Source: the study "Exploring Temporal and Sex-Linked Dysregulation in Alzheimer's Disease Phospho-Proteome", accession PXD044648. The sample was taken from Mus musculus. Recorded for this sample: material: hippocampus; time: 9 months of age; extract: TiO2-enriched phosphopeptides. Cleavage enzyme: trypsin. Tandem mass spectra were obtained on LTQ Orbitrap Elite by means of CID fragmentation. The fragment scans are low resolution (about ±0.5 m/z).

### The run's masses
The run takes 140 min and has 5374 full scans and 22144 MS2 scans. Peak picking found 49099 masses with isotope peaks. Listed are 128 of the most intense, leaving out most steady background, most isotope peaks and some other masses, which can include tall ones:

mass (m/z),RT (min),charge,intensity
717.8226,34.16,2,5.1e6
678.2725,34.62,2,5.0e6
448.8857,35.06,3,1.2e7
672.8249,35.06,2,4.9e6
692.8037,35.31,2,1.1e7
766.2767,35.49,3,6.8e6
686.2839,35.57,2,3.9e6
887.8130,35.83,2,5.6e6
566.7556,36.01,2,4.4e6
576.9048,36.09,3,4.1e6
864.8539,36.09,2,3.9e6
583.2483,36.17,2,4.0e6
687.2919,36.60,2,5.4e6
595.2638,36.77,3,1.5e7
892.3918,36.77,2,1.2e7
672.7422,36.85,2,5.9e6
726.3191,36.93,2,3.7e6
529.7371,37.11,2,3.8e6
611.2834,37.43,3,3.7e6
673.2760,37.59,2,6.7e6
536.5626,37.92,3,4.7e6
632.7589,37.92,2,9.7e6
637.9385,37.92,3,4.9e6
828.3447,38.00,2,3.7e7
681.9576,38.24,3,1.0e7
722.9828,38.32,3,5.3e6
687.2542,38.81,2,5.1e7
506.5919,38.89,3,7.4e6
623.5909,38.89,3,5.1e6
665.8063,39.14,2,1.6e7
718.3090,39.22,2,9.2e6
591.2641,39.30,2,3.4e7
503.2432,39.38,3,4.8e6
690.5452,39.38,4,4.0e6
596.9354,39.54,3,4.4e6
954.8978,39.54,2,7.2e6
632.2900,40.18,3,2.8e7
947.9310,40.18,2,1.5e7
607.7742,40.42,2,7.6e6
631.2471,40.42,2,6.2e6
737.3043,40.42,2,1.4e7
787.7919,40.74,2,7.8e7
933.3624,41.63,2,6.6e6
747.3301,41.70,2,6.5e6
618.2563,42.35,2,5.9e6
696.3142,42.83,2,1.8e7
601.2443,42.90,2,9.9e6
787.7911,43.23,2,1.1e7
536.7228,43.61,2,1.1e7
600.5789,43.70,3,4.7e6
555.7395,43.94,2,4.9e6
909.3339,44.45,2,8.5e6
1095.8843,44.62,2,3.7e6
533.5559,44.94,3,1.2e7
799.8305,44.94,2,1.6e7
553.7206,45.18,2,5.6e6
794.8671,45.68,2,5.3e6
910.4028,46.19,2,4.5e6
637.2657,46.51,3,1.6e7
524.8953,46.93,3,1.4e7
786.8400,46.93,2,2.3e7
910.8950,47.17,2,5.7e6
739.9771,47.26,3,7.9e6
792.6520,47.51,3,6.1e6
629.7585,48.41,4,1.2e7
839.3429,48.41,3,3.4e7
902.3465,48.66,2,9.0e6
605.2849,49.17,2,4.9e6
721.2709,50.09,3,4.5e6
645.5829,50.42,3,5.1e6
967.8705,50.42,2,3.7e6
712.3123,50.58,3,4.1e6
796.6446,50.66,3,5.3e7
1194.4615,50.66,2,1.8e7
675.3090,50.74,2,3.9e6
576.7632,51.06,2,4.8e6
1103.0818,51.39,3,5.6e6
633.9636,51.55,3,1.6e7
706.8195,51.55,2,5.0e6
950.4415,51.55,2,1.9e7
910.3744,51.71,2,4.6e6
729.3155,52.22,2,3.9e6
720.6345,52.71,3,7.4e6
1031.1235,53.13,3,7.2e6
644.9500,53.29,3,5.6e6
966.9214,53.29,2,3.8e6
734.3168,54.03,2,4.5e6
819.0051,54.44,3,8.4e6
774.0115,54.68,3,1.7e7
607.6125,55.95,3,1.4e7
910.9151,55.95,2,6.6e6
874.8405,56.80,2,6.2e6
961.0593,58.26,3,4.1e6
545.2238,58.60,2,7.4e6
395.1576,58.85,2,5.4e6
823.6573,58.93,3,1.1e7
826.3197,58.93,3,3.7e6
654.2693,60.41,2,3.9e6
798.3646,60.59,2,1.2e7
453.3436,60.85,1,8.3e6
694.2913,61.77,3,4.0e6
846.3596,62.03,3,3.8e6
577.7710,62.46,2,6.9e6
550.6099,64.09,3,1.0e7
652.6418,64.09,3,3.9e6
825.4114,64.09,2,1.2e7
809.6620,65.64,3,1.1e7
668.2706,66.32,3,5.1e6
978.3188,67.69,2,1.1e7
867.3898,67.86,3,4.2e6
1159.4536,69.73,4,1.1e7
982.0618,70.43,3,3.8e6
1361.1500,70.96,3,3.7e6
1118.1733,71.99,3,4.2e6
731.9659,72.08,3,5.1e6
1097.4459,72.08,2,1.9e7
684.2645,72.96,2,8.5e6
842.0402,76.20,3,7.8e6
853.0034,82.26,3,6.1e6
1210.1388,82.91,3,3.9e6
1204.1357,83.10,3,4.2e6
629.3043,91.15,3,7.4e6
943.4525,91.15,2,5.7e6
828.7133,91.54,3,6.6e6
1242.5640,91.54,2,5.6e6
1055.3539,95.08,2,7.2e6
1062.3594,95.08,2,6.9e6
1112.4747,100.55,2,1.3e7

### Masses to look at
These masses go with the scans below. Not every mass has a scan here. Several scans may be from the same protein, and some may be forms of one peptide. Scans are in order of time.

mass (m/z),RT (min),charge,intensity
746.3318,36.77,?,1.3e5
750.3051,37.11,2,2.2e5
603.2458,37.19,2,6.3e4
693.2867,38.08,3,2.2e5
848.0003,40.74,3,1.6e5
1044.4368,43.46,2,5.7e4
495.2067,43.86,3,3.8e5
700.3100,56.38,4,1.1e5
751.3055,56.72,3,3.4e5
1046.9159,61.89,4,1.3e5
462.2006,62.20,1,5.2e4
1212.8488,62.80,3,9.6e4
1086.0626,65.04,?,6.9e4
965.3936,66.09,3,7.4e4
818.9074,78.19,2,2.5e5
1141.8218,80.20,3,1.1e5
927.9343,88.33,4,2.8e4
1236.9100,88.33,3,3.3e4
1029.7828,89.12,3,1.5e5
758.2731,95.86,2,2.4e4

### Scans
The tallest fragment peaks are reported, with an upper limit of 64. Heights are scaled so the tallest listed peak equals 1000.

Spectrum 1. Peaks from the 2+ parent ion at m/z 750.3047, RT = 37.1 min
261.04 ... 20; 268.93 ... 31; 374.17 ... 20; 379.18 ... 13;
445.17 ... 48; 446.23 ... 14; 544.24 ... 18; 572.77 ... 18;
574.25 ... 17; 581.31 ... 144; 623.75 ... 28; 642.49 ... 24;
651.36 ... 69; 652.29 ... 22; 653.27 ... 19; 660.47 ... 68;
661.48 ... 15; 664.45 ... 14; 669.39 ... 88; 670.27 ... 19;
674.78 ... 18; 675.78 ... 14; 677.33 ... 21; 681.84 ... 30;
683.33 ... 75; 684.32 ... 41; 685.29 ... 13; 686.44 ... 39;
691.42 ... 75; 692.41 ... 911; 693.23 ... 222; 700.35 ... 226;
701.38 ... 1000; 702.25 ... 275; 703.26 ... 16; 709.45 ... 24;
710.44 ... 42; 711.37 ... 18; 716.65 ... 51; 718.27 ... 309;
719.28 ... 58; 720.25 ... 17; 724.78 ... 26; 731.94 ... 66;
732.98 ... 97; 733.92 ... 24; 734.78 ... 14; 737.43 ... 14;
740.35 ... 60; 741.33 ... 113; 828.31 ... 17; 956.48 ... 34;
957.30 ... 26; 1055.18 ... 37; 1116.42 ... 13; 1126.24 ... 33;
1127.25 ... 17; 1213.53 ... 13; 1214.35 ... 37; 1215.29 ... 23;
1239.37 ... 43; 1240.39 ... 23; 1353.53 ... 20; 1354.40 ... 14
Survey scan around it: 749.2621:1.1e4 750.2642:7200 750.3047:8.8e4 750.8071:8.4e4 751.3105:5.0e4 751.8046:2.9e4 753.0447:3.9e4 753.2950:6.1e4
Fragment annotation:
ion	m/z
y4	445.17
y8	956.48
y11++	681.84
b2	268.93
b8	1055.18
b9	1126.24
b10	1239.37
b11	1353.53
y10-NH3	1214.35
b6-H3PO4	700.35
b7-H3PO4	828.31
precursor-H3PO4++	701.38
precursor-H2O++	741.33
y4 13C	446.23
b9 13C	1127.25
y10-NH3 13C	1215.29
b10 13C	1240.39
b11 13C	1354.40
Likeliest peptide: HMQM[Oxidation]S[Phospho]SQEALNK (likely); alternatively HMQM[Oxidation]SS[Phospho]QEALNK (unlikely)
Positional isomers that this scan does not fully resolve.
From: Voltage-dependent R-type calcium channel subunit alpha-1E (Cacna1e, Q61290)

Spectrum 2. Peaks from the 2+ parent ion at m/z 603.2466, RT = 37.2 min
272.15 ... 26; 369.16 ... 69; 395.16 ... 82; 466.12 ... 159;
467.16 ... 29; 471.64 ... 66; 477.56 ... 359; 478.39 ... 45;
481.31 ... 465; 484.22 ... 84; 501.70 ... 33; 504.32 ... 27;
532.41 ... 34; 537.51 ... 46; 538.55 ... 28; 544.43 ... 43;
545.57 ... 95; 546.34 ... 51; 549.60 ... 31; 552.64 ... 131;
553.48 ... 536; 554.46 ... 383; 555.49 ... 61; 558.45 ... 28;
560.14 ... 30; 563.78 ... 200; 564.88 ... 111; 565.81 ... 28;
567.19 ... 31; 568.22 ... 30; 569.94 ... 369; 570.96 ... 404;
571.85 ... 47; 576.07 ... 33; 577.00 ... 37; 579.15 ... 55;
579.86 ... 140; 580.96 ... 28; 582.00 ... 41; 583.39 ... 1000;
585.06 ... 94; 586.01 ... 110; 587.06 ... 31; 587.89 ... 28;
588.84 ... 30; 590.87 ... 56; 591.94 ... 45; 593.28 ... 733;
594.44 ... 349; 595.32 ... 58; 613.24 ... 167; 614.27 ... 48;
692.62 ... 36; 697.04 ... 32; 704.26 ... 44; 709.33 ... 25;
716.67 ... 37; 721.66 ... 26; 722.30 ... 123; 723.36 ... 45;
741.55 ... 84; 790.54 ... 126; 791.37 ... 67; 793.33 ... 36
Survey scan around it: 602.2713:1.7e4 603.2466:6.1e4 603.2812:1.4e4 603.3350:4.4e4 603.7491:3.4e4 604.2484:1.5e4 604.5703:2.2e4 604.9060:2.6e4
Fragment annotation:
ion	m/z
y2	272.15
y5	593.28
y6	722.30
y7	793.33
y9++	481.31
b5	484.22
b6	613.24
y6-H2O	704.26
b4-H2O	395.16
b5-H2O	466.12
b5-H2O 13C	467.16
b6 13C	614.27
y6 13C	723.36
Likeliest peptide: EDPAAEPGS[Phospho]PR (confident)
From: ubiquitinyl hydrolase 1 (Usp35, M0QWN7)

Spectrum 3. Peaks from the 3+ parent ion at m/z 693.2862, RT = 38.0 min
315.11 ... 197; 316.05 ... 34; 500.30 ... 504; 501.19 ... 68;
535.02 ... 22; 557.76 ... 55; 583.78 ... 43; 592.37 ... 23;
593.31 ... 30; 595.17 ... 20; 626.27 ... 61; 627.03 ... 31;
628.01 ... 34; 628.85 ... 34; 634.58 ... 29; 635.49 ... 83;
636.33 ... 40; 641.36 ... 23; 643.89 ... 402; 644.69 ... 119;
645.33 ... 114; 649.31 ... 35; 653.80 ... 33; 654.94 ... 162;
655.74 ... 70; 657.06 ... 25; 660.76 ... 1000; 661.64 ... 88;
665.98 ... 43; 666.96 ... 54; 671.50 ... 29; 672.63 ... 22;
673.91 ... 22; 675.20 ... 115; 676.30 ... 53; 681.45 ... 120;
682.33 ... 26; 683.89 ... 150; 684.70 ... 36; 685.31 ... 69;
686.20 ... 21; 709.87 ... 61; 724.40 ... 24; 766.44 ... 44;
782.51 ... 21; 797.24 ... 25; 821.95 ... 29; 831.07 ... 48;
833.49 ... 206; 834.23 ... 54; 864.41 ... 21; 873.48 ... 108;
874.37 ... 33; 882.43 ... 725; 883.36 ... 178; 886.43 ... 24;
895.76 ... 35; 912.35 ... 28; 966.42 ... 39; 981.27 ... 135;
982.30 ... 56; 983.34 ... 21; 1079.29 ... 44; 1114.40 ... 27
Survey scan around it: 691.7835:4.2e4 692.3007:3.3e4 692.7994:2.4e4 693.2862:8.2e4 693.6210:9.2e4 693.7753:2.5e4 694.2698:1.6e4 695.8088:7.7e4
Fragment annotation:
ion	m/z
y3	315.11
y9++	500.30
y10++	583.78
y11++	641.36
y12++	709.87
y13++	766.44
y14++	831.07
b8	797.24
b9	912.35
b10	1079.29
b12++	666.96
b13++	724.40
b16++	882.43
b18++	966.42
y11-H3PO4++	592.37
b10-H3PO4	981.27
b13-H3PO4++	675.20
b16-H3PO4++	833.49
b16-H2O++	873.48
precursor-H3PO4+++	660.76
b10-H3PO4 13C	982.30
Likeliest peptide: GGSSEELHDS[Phospho]PRDNSDPAK (confident)
From: Hepatoma-derived growth factor-related protein 2 (Hdgfl2, Q3UMU9)

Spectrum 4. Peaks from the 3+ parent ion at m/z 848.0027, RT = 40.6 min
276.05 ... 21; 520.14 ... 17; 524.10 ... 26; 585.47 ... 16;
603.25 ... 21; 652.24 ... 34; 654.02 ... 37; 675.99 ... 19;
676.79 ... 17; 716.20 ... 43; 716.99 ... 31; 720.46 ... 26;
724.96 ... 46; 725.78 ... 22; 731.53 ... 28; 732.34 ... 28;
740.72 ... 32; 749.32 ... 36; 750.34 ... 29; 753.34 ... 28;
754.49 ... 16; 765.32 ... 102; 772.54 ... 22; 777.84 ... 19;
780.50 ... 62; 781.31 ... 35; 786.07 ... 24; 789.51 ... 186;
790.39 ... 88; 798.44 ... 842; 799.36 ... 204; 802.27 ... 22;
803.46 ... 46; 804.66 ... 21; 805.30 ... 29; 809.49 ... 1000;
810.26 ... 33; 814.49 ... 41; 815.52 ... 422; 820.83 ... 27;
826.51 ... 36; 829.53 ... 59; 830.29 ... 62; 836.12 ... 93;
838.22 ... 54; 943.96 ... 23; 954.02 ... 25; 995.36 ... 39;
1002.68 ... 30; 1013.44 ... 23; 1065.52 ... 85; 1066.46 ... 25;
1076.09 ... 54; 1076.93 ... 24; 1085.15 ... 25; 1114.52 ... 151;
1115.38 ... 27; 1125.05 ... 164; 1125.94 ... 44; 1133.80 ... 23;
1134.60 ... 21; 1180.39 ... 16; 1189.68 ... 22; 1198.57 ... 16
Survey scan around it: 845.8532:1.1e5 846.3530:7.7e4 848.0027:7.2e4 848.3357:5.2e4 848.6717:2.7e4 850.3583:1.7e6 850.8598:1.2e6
Fragment annotation:
ion	m/z
y2	276.05
y4	520.14
y6	802.27
y10++	652.24
y12++	765.32
y15++	943.96
y18++	1114.52
b9	1013.44
y10-H3PO4++	603.25
y18-H3PO4++	1065.52
b19-H3PO4++	1085.15
b19-H2O++	1125.05
precursor-H3PO4+++	815.52
Likeliest peptide: EGKPEDEVEPEDEEKS[Phospho]DEDEK (confident)
From: Transcription elongation factor A protein-like 3 (Tceal3, Q8R0A5)

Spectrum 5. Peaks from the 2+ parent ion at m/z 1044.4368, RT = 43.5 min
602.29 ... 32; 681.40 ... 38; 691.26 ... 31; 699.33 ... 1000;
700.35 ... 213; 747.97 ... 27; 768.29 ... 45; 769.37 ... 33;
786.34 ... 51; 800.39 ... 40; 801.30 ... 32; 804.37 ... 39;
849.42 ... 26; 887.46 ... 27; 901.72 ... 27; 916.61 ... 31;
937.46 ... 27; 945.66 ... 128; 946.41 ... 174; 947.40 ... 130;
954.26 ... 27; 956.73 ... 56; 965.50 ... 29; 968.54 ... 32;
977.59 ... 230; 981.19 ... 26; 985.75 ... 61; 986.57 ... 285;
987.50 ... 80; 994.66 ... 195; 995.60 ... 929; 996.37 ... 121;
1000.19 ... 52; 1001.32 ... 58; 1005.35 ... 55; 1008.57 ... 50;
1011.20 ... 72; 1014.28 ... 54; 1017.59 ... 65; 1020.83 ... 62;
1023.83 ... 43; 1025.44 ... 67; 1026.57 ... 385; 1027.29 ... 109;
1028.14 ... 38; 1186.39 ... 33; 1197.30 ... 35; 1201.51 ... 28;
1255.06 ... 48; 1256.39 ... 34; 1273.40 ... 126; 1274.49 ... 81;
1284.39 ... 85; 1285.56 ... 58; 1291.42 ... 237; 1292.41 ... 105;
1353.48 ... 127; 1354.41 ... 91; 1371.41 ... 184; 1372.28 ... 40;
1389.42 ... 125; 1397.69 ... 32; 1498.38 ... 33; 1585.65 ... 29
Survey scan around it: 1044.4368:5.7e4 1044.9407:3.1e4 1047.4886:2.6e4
Fragment annotation:
ion	m/z
y6	602.29
y7	699.33
y8	800.39
y9	887.46
y12	1284.39
y13	1397.69
y15	1585.65
y18++	965.50
b7	691.26
b8	804.37
b11	1201.51
b13	1389.42
y7-H2O	681.40
y12-H3PO4	1186.39
b8-H2O	786.34
b9-NH3	954.26
b13-H3PO4	1291.42
b13-H2O	1371.41
precursor-H3PO4++	995.60
y7 13C	700.35
y12 13C	1285.56
b13-H3PO4 13C	1292.41
Likeliest peptide: SASQESTLS[Phospho]DDSTPPSSSPK (probable)
From: Sterile alpha motif domain-containing protein 14 (Samd14, Q8K070)

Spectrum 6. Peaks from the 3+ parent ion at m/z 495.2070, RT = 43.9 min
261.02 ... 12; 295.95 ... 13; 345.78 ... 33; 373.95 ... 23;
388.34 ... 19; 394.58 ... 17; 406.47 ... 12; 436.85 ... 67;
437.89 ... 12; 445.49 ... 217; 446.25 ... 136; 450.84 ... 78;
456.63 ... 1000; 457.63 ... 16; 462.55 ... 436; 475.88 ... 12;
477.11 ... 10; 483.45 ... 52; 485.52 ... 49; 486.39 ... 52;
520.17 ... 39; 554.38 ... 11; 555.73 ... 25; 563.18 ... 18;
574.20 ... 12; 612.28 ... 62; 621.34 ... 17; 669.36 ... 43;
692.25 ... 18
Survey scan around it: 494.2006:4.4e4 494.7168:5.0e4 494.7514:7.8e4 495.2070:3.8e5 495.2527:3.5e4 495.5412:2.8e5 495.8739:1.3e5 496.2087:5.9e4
Fragment annotation:
ion	m/z
y3	373.95
y4	445.49
b8++	520.17
b9++	555.73
b10++	612.28
b11++	669.36
precursor-H3PO4+++	462.55
Likeliest peptide: HMQMS[Phospho]SQEALNK (possible); alternatively HMQMSS[Phospho]QEALNK (possible)
Positional isomers that this scan does not fully resolve.
From: Voltage-dependent R-type calcium channel subunit alpha-1E (Cacna1e, Q61290)

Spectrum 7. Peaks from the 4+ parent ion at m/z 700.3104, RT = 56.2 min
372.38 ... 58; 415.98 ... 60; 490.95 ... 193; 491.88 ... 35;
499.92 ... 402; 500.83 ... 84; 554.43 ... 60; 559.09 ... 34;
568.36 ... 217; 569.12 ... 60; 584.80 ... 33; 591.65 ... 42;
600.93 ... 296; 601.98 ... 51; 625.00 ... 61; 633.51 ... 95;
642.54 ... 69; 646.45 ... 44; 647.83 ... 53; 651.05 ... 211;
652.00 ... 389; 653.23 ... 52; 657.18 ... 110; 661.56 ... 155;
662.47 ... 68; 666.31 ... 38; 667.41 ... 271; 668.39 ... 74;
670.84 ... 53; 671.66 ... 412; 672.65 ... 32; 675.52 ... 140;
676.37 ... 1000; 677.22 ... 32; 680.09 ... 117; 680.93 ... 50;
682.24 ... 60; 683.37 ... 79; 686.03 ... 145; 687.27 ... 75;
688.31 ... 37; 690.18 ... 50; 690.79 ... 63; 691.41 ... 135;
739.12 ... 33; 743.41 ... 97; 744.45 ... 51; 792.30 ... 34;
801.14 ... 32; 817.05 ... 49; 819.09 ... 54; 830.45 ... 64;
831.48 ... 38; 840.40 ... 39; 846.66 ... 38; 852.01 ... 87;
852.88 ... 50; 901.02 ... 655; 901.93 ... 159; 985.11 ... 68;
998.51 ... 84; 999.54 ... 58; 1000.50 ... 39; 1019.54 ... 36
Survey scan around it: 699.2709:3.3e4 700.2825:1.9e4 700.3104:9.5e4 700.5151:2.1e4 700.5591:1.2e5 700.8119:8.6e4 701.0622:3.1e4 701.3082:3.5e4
Fragment annotation:
ion	m/z
y6	646.45
y7	743.41
y8	830.45
y10	998.51
y10++	499.92
y13++	661.56
b16++	901.02
b17+++	633.51
b18+++	657.18
b13-H3PO4++	690.18
b16-H3PO4++	852.01
b16-H3PO4+++	568.36
b16+++ or b17-H3PO4+++	600.93
b6 or b18-H2O+++	651.05
b19+++ or b20-H3PO4+++	686.03
y7 13C	744.45
y8 13C	831.48
y10 13C	999.54
Likeliest peptide: AEPHSEDDSRDAS[Phospho]PPEPASPTIGLDK (likely); alternatively AEPHS[Phospho]EDDSRDASPPEPASPTIGLDK (unlikely); alternatively AEPHSEDDS[Phospho]RDASPPEPASPTIGLDK (unlikely)
Positional isomers that this scan does not fully resolve.
From: Sterile alpha motif domain-containing protein 14 (Samd14, Q8K070)

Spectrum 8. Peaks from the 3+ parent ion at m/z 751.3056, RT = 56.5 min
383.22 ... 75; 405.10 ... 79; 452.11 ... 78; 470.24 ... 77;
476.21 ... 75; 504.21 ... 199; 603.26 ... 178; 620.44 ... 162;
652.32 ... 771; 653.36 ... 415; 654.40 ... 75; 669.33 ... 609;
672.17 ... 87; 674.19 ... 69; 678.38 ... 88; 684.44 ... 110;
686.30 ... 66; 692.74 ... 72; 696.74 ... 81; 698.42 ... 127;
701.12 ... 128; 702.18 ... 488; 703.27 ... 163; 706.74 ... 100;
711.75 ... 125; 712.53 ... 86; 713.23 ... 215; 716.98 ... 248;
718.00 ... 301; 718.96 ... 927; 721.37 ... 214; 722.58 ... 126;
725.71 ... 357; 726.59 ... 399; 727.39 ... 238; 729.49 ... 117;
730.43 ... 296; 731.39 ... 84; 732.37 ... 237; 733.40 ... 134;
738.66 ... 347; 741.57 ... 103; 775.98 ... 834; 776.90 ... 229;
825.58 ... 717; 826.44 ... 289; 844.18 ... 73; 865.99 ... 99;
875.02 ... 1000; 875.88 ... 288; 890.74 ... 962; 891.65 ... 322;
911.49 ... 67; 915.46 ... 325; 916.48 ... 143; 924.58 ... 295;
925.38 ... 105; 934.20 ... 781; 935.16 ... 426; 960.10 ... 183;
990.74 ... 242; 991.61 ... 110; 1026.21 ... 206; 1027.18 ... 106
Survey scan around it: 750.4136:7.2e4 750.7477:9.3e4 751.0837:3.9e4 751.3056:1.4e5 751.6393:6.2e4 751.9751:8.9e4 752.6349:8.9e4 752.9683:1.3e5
Fragment annotation:
ion	m/z
y3	470.24
y5	672.17
y7	844.18
y12++	669.33
y14++	775.98
y15++	825.58
y16++	875.02
y17++	924.58
y18++	960.10
b4	405.10
b5	504.21
b6	603.26
b7	702.18
b9	915.46
y3-H2O	452.11
y13-H3PO4++	698.42
b20-H3PO4++	990.74
a5	476.21
y12-H3PO4++ or y11++	620.44
b15-H3PO4++ or b7-H2O	684.44
precursor-H3PO4+++	718.96
b7 13C	703.27
b9 13C	916.48
Likeliest peptide: FGEAVVVGRPGS[Phospho]GDGDSDQS[Phospho]R (likely); alternatively FGEAVVVGRPGS[Phospho]GDGDS[Phospho]DQSR (unlikely); alternatively FGEAVVVGRPGSGDGDS[Phospho]DQS[Phospho]R (unlikely)
Positional isomers that this scan does not fully resolve.
From: Voltage-dependent R-type calcium channel subunit alpha-1E (Cacna1e, Q61290)

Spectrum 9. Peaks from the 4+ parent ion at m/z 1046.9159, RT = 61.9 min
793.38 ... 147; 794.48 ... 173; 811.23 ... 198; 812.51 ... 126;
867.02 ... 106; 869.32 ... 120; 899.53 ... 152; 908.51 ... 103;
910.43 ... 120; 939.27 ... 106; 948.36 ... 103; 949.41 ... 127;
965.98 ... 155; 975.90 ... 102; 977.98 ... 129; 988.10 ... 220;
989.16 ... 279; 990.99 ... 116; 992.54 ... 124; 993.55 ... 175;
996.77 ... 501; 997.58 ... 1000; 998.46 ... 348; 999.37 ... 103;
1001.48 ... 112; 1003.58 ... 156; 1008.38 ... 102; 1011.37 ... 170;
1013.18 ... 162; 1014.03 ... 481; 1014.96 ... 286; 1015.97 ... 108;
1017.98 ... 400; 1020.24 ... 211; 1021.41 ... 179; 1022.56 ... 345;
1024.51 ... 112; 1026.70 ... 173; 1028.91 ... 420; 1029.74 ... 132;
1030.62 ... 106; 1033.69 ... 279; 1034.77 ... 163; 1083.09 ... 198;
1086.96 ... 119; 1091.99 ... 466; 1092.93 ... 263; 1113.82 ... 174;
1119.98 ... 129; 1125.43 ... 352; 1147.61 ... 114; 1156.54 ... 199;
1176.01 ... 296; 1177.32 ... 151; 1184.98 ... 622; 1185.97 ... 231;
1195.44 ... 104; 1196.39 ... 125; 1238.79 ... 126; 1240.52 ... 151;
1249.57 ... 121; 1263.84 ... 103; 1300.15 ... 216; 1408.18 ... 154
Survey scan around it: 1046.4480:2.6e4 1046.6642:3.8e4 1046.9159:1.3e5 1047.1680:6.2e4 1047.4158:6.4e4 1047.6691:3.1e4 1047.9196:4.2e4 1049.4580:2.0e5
Fragment annotation: nothing assigned
Likeliest peptide: unknown

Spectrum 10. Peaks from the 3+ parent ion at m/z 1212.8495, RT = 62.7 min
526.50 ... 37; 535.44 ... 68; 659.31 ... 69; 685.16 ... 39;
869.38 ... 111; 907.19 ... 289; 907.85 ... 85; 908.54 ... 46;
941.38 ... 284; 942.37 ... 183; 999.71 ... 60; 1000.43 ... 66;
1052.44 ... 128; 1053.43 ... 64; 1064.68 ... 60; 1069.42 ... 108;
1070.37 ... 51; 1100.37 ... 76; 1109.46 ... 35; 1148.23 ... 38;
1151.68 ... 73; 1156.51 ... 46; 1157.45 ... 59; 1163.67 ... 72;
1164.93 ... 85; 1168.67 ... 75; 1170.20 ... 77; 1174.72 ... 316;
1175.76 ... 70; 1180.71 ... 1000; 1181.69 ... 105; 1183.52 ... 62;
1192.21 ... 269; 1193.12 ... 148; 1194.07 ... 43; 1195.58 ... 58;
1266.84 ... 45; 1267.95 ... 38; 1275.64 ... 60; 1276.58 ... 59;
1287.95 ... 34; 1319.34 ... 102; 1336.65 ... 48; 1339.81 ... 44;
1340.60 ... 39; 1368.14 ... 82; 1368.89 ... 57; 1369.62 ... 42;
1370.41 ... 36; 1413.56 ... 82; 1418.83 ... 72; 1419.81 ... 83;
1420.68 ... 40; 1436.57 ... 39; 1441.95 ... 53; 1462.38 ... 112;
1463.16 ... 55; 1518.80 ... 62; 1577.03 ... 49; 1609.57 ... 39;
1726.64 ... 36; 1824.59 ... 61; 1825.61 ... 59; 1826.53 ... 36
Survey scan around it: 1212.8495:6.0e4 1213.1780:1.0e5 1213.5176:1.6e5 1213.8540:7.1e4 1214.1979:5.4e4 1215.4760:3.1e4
Fragment annotation:
ion	m/z
y9	941.38
y10	1069.42
y11	1168.67
y17++	907.19
y20++	1064.68
y23++	1192.21
y27++	1368.14
y28++	1418.83
y29++	1462.38
y30++	1518.80
b19	1824.59
y10-NH3	1052.44
y27-H3PO4++	1319.34
y28-H3PO4++	1369.62
y29-H3PO4++	1413.56
b13-H3PO4	1156.51
y10-NH3 13C	1053.43
b19 13C	1825.61
Likeliest peptide: GQNGEDLSTGGAS[Phospho]PSAEGEPMSESLVQPGHDSEATK (likely); alternatively GQNGEDLSTGGASPS[Phospho]AEGEPMSESLVQPGHDSEATK (unlikely)
Positional isomers that this scan does not fully resolve.
From: Protein HEXIM1 (Hexim1, Q8R409)

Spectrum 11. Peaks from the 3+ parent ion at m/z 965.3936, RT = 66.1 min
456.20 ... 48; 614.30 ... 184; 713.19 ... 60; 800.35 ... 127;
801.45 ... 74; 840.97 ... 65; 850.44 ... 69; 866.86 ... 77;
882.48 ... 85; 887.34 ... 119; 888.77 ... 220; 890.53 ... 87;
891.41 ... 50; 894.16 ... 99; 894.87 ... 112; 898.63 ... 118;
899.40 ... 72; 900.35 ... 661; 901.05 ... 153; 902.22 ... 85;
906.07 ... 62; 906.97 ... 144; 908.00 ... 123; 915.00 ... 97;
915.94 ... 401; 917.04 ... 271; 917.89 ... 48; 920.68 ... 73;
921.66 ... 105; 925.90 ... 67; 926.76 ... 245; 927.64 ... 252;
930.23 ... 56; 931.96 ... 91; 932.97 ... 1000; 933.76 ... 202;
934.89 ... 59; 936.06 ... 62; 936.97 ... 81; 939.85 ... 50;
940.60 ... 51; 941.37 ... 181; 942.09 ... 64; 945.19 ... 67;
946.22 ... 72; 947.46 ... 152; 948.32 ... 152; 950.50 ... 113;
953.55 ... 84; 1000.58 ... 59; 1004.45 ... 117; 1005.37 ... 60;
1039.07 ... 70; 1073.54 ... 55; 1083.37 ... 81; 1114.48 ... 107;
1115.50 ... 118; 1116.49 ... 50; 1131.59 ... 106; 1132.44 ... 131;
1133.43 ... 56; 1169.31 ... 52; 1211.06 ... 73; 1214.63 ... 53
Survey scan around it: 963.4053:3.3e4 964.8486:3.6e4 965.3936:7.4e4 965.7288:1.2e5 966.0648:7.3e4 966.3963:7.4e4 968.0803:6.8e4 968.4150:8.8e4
Fragment annotation:
ion	m/z
y4	456.20
y6	614.30
y7	713.19
y8	800.35
y9	887.34
y10	1000.58
y11	1115.50
y12	1214.63
b14++	890.53
b16++	1004.45
b20++	1169.31
b15-H3PO4++	898.63
precursor-H3PO4+++	932.97
y8 13C	801.45
y11 13C	1116.49
Likeliest peptide: T[Phospho]EAMTRDS[Phospho]SDEHC[Carbamidomethyl]VDISSVGTPLAR (unlikely); alternatively T[Phospho]EAMTRDSS[Phospho]DEHC[Carbamidomethyl]VDISSVGTPLAR (unlikely); alternatively TEAMT[Phospho]RDS[Phospho]SDEHC[Carbamidomethyl]VDISSVGTPLAR (unlikely); alternatively T[Phospho]EAMT[Phospho]RDSSDEHC[Carbamidomethyl]VDISSVGTPLAR (unlikely)
Positional isomers that this scan does not fully resolve.
From: Voltage-dependent R-type calcium channel subunit alpha-1E (Cacna1e, Q61290), if the peptide is right

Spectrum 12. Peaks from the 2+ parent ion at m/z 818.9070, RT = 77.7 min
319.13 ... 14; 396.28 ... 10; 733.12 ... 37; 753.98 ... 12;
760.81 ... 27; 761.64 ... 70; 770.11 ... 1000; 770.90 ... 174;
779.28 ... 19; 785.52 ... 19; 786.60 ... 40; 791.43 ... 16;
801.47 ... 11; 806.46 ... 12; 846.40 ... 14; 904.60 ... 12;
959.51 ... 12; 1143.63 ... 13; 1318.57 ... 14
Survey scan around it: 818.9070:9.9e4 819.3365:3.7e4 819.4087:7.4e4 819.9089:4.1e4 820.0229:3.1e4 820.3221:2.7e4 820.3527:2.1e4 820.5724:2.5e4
Fragment annotation:
ion	m/z
b5	733.12
Likeliest peptide: RSFVY[Phospho]VWKTWGK (unlikely); alternatively RS[Phospho]FVYVWKTWGK (unlikely)
Positional isomers that this scan does not fully resolve.
From: Melanocyte protein PMEL (Pmel, Q60696), if the peptide is right

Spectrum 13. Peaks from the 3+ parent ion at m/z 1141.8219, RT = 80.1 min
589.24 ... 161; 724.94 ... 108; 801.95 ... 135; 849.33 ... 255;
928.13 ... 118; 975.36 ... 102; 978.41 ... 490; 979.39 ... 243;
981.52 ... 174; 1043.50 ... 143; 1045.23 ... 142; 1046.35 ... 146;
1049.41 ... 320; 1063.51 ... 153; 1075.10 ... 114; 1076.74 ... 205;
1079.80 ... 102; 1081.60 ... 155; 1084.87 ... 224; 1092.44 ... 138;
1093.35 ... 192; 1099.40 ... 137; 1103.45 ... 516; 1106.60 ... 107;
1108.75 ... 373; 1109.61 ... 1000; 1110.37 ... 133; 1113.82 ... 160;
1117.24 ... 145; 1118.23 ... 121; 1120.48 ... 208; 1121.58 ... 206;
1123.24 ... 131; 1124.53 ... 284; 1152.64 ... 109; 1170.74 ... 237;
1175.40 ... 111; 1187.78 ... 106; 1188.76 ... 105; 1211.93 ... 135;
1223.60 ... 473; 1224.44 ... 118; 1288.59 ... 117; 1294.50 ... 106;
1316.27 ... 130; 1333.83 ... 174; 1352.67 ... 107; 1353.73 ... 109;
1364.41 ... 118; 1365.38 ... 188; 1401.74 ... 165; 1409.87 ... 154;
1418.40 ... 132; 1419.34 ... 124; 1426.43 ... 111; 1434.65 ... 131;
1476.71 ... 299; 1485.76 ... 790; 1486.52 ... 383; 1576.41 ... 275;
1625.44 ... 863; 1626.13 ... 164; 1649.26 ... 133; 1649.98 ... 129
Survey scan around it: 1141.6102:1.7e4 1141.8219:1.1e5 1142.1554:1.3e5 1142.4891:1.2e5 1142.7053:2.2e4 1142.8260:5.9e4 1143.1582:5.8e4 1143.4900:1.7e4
Fragment annotation:
ion	m/z
y5	589.24
y7	849.33
y8	978.41
y9	1049.41
y10	1120.48
y18++	1046.35
y19++	1081.60
y26++	1401.74
y28++	1485.76
b16	1434.65
b23++	1152.64
b25++	1223.60
b27++	1353.73
b32++	1625.44
y26-H3PO4++	1352.67
b21-H3PO4++	981.52
b32-H3PO4++	1576.41
b23-H3PO4++ or y10-NH3	1103.45
precursor-H3PO4+++	1109.61
y8 13C	979.39
Likeliest peptide: LGGLLPAGGENGPEATDVS[Phospho]DEDEAAEMEDEAVR (likely); alternatively LGGLLPAGGENGPEAT[Phospho]DVSDEDEAAEMEDEAVR (unlikely)
Positional isomers that this scan does not fully resolve.
From: 1-phosphatidylinositol 4,5-bisphosphate phosphodiesterase delta-1 (Plcd1, Q8R3B1)

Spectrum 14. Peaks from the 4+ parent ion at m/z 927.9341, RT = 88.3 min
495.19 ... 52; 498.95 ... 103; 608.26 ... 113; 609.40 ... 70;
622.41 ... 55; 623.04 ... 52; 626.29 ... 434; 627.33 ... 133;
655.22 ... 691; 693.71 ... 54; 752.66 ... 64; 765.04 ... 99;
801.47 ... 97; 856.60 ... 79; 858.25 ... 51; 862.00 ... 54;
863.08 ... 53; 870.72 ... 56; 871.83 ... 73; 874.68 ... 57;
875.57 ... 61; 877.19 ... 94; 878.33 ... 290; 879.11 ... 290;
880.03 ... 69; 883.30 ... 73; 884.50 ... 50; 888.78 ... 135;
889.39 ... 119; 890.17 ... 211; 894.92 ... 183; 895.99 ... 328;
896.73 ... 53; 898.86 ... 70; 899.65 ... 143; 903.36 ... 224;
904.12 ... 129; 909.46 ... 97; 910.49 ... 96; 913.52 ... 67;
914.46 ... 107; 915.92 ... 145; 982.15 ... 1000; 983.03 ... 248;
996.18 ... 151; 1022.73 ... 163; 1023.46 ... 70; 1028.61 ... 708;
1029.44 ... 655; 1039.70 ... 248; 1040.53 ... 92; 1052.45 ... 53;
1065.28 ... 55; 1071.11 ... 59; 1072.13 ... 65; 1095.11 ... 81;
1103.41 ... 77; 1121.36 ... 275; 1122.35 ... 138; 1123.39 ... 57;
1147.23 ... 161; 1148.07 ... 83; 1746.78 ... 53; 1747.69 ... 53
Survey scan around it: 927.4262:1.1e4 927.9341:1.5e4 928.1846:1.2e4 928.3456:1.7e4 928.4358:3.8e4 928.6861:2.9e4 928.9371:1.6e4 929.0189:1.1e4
Fragment annotation:
ion	m/z
y9++	498.95
y14++	801.47
y17++	982.15
y17+++	655.22
y18++	1039.70
y20++	1147.23
y20+++	765.04
y24+++	915.92
y28+++	1028.61
y29+++	1052.45
b7	626.29
b18	1746.78
b7-H2O	608.26
b10-H2O	889.39
b19-H2O++	913.52
y27+++ or y28-H3PO4+++	996.18
precursor-H3PO4++++	903.36
b7 13C	627.33
b18 13C	1747.69
Likeliest peptide: VGLDLGAPPSGTTSYSQDPPS[Phospho]PS[Phospho]PEDERLPLALGK (probable)
From: Semaphorin-4F (Sema4f, Q9Z123)

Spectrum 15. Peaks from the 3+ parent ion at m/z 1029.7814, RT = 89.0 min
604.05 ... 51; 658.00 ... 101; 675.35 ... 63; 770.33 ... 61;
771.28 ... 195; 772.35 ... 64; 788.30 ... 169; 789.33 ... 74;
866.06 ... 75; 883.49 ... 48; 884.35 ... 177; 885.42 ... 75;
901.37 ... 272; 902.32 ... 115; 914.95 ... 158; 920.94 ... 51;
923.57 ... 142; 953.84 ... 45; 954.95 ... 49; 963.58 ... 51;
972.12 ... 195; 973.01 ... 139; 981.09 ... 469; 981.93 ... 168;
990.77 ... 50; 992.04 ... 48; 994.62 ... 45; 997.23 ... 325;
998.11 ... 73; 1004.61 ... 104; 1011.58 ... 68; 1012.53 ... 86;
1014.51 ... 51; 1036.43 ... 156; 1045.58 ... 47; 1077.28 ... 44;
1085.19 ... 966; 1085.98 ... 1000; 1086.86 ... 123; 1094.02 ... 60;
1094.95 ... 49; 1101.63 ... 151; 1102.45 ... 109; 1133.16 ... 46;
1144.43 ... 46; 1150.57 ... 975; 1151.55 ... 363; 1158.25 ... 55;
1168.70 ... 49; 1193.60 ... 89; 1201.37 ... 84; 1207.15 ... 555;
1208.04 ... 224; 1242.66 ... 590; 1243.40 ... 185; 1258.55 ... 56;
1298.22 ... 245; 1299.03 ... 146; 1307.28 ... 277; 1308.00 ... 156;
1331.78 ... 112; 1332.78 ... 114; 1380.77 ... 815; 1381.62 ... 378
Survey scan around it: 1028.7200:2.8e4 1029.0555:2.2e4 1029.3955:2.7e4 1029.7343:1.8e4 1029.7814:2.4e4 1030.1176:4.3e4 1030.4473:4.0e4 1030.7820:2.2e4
Fragment annotation:
ion	m/z
y14++	914.95
y17++	1094.02
y18++	1150.57
y19++	1207.15
y20++	1242.66
y21++	1307.28
y22++	1380.77
b7	675.35
b8	788.30
b9	901.37
b11	1144.43
b17++	972.12
b18++	1036.43
y16-H3PO4++	981.09
y19-H3PO4++	1158.25
y20-H3PO4++	1193.60
y21-H2O++	1298.22
y22-H3PO4++	1331.78
b8-NH3	771.28
b9-H2O	883.49
b9-NH3	884.35
b10-H2O	1011.58
b10-NH3	1012.53
precursor-H3PO4+++	997.23
b8-NH3 13C	772.35
b8 13C	789.33
b9-NH3 13C	885.42
b9 13C	902.32
Likeliest peptide: GGNVFEALIQDDS[Phospho]EEEEEEEENRVLK (probable)
From: ATP-binding cassette sub-family F member 1 (Abcf1, Q6P542)

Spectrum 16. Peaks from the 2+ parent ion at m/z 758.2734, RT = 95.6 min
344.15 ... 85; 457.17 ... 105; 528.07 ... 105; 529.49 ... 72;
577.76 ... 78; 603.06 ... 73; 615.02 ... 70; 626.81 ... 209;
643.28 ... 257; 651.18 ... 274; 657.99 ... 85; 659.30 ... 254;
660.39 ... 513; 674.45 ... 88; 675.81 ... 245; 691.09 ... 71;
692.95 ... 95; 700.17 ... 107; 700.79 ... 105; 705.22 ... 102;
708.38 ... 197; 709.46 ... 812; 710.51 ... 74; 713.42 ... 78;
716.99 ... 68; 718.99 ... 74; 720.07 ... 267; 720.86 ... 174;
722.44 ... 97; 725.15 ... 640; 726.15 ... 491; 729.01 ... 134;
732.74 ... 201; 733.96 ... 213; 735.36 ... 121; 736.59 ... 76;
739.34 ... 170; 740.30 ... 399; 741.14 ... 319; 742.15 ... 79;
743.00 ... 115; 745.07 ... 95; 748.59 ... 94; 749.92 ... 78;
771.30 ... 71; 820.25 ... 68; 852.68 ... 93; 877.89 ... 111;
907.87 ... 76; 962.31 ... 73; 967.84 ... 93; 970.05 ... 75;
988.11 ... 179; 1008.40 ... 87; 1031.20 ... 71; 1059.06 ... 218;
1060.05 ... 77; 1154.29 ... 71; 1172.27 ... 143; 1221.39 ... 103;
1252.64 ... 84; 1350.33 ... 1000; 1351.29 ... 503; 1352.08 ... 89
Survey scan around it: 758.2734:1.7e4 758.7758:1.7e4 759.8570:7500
Fragment annotation:
ion	m/z
y7	988.11
y8	1059.06
y9	1172.27
b3	344.15
b4	457.17
b6	643.28
b10	1221.39
b11	1350.33
y7-H2O	970.05
y9-H2O	1154.29
b9-H3PO4	1008.40
precursor-H3PO4++	709.46
y8 13C	1060.05
b11 13C	1351.29
Likeliest peptide: VMLLADS[Phospho]S[Phospho]EDEF (confident)
From: Armadillo-like helical domain-containing protein 4 (Armh4, Q8BT18)

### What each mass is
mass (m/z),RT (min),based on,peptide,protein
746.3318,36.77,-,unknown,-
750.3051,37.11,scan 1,HMQM[Oxidation]S[Phospho]SQEALNK (site uncertain),Cacna1e
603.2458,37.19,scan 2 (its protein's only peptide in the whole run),EDPAAEPGS[Phospho]PR,Usp35 (rests on one peptide)
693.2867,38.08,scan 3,GGSSEELHDS[Phospho]PRDNSDPAK,Hdgfl2
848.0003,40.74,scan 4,EGKPEDEVEPEDEEKS[Phospho]DEDEK,Tceal3
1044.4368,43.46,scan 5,SASQESTLS[Phospho]DDSTPPSSSPK,Samd14
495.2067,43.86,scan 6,HMQMS[Phospho]SQEALNK (site uncertain),Cacna1e
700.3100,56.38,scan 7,AEPHSEDDSRDAS[Phospho]PPEPASPTIGLDK (site uncertain),Samd14
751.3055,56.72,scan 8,FGEAVVVGRPGS[Phospho]GDGDSDQS[Phospho]R (site uncertain),Cacna1e
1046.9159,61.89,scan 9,unknown,-
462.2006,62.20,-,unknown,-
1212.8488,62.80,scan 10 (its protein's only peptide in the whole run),GQNGEDLSTGGAS[Phospho]PSAEGEPMSESLVQPGHDSEATK (site uncertain),Hexim1 (rests on one peptide)
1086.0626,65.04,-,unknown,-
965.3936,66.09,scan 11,T[Phospho]EAMTRDS[Phospho]SDEHC[Carbamidomethyl]VDISSVGTPLAR (only a guess),"Cacna1e, if the peptide is right"
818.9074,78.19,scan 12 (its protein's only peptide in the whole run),RSFVY[Phospho]VWKTWGK (only a guess),"Pmel, if the peptide is right (rests on one peptide)"
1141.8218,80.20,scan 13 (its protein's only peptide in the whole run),LGGLLPAGGENGPEATDVS[Phospho]DEDEAAEMEDEAVR (site uncertain),Plcd1 (rests on one peptide)
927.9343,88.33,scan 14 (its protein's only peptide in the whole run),VGLDLGAPPSGTTSYSQDPPS[Phospho]PS[Phospho]PEDERLPLALGK,Sema4f (rests on one peptide)
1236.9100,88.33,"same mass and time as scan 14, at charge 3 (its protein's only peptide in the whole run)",VGLDLGAPPSGTTSYSQDPPS[Phospho]PS[Phospho]PEDERLPLALGK,Sema4f (rests on one peptide)
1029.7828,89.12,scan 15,GGNVFEALIQDDS[Phospho]EEEEEEEENRVLK,Abcf1
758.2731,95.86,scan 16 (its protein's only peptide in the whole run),VMLLADS[Phospho]S[Phospho]EDEF,Armh4 (rests on one peptide)

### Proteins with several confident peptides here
- Scans 1, 6 and 8: 2 peptides of Voltage-dependent R-type calcium channel subunit alpha-1E (Cacna1e, Q61290). These scans cover residues 4-24 and 789-800 of its 2272 residues. Scan 11 may belong here too.
- Scans 5 and 7: 2 peptides of Sterile alpha motif domain-containing protein 14 (Samd14, Q8K070). These scans cover residues 161-186 and 271-290 of its 417 residues.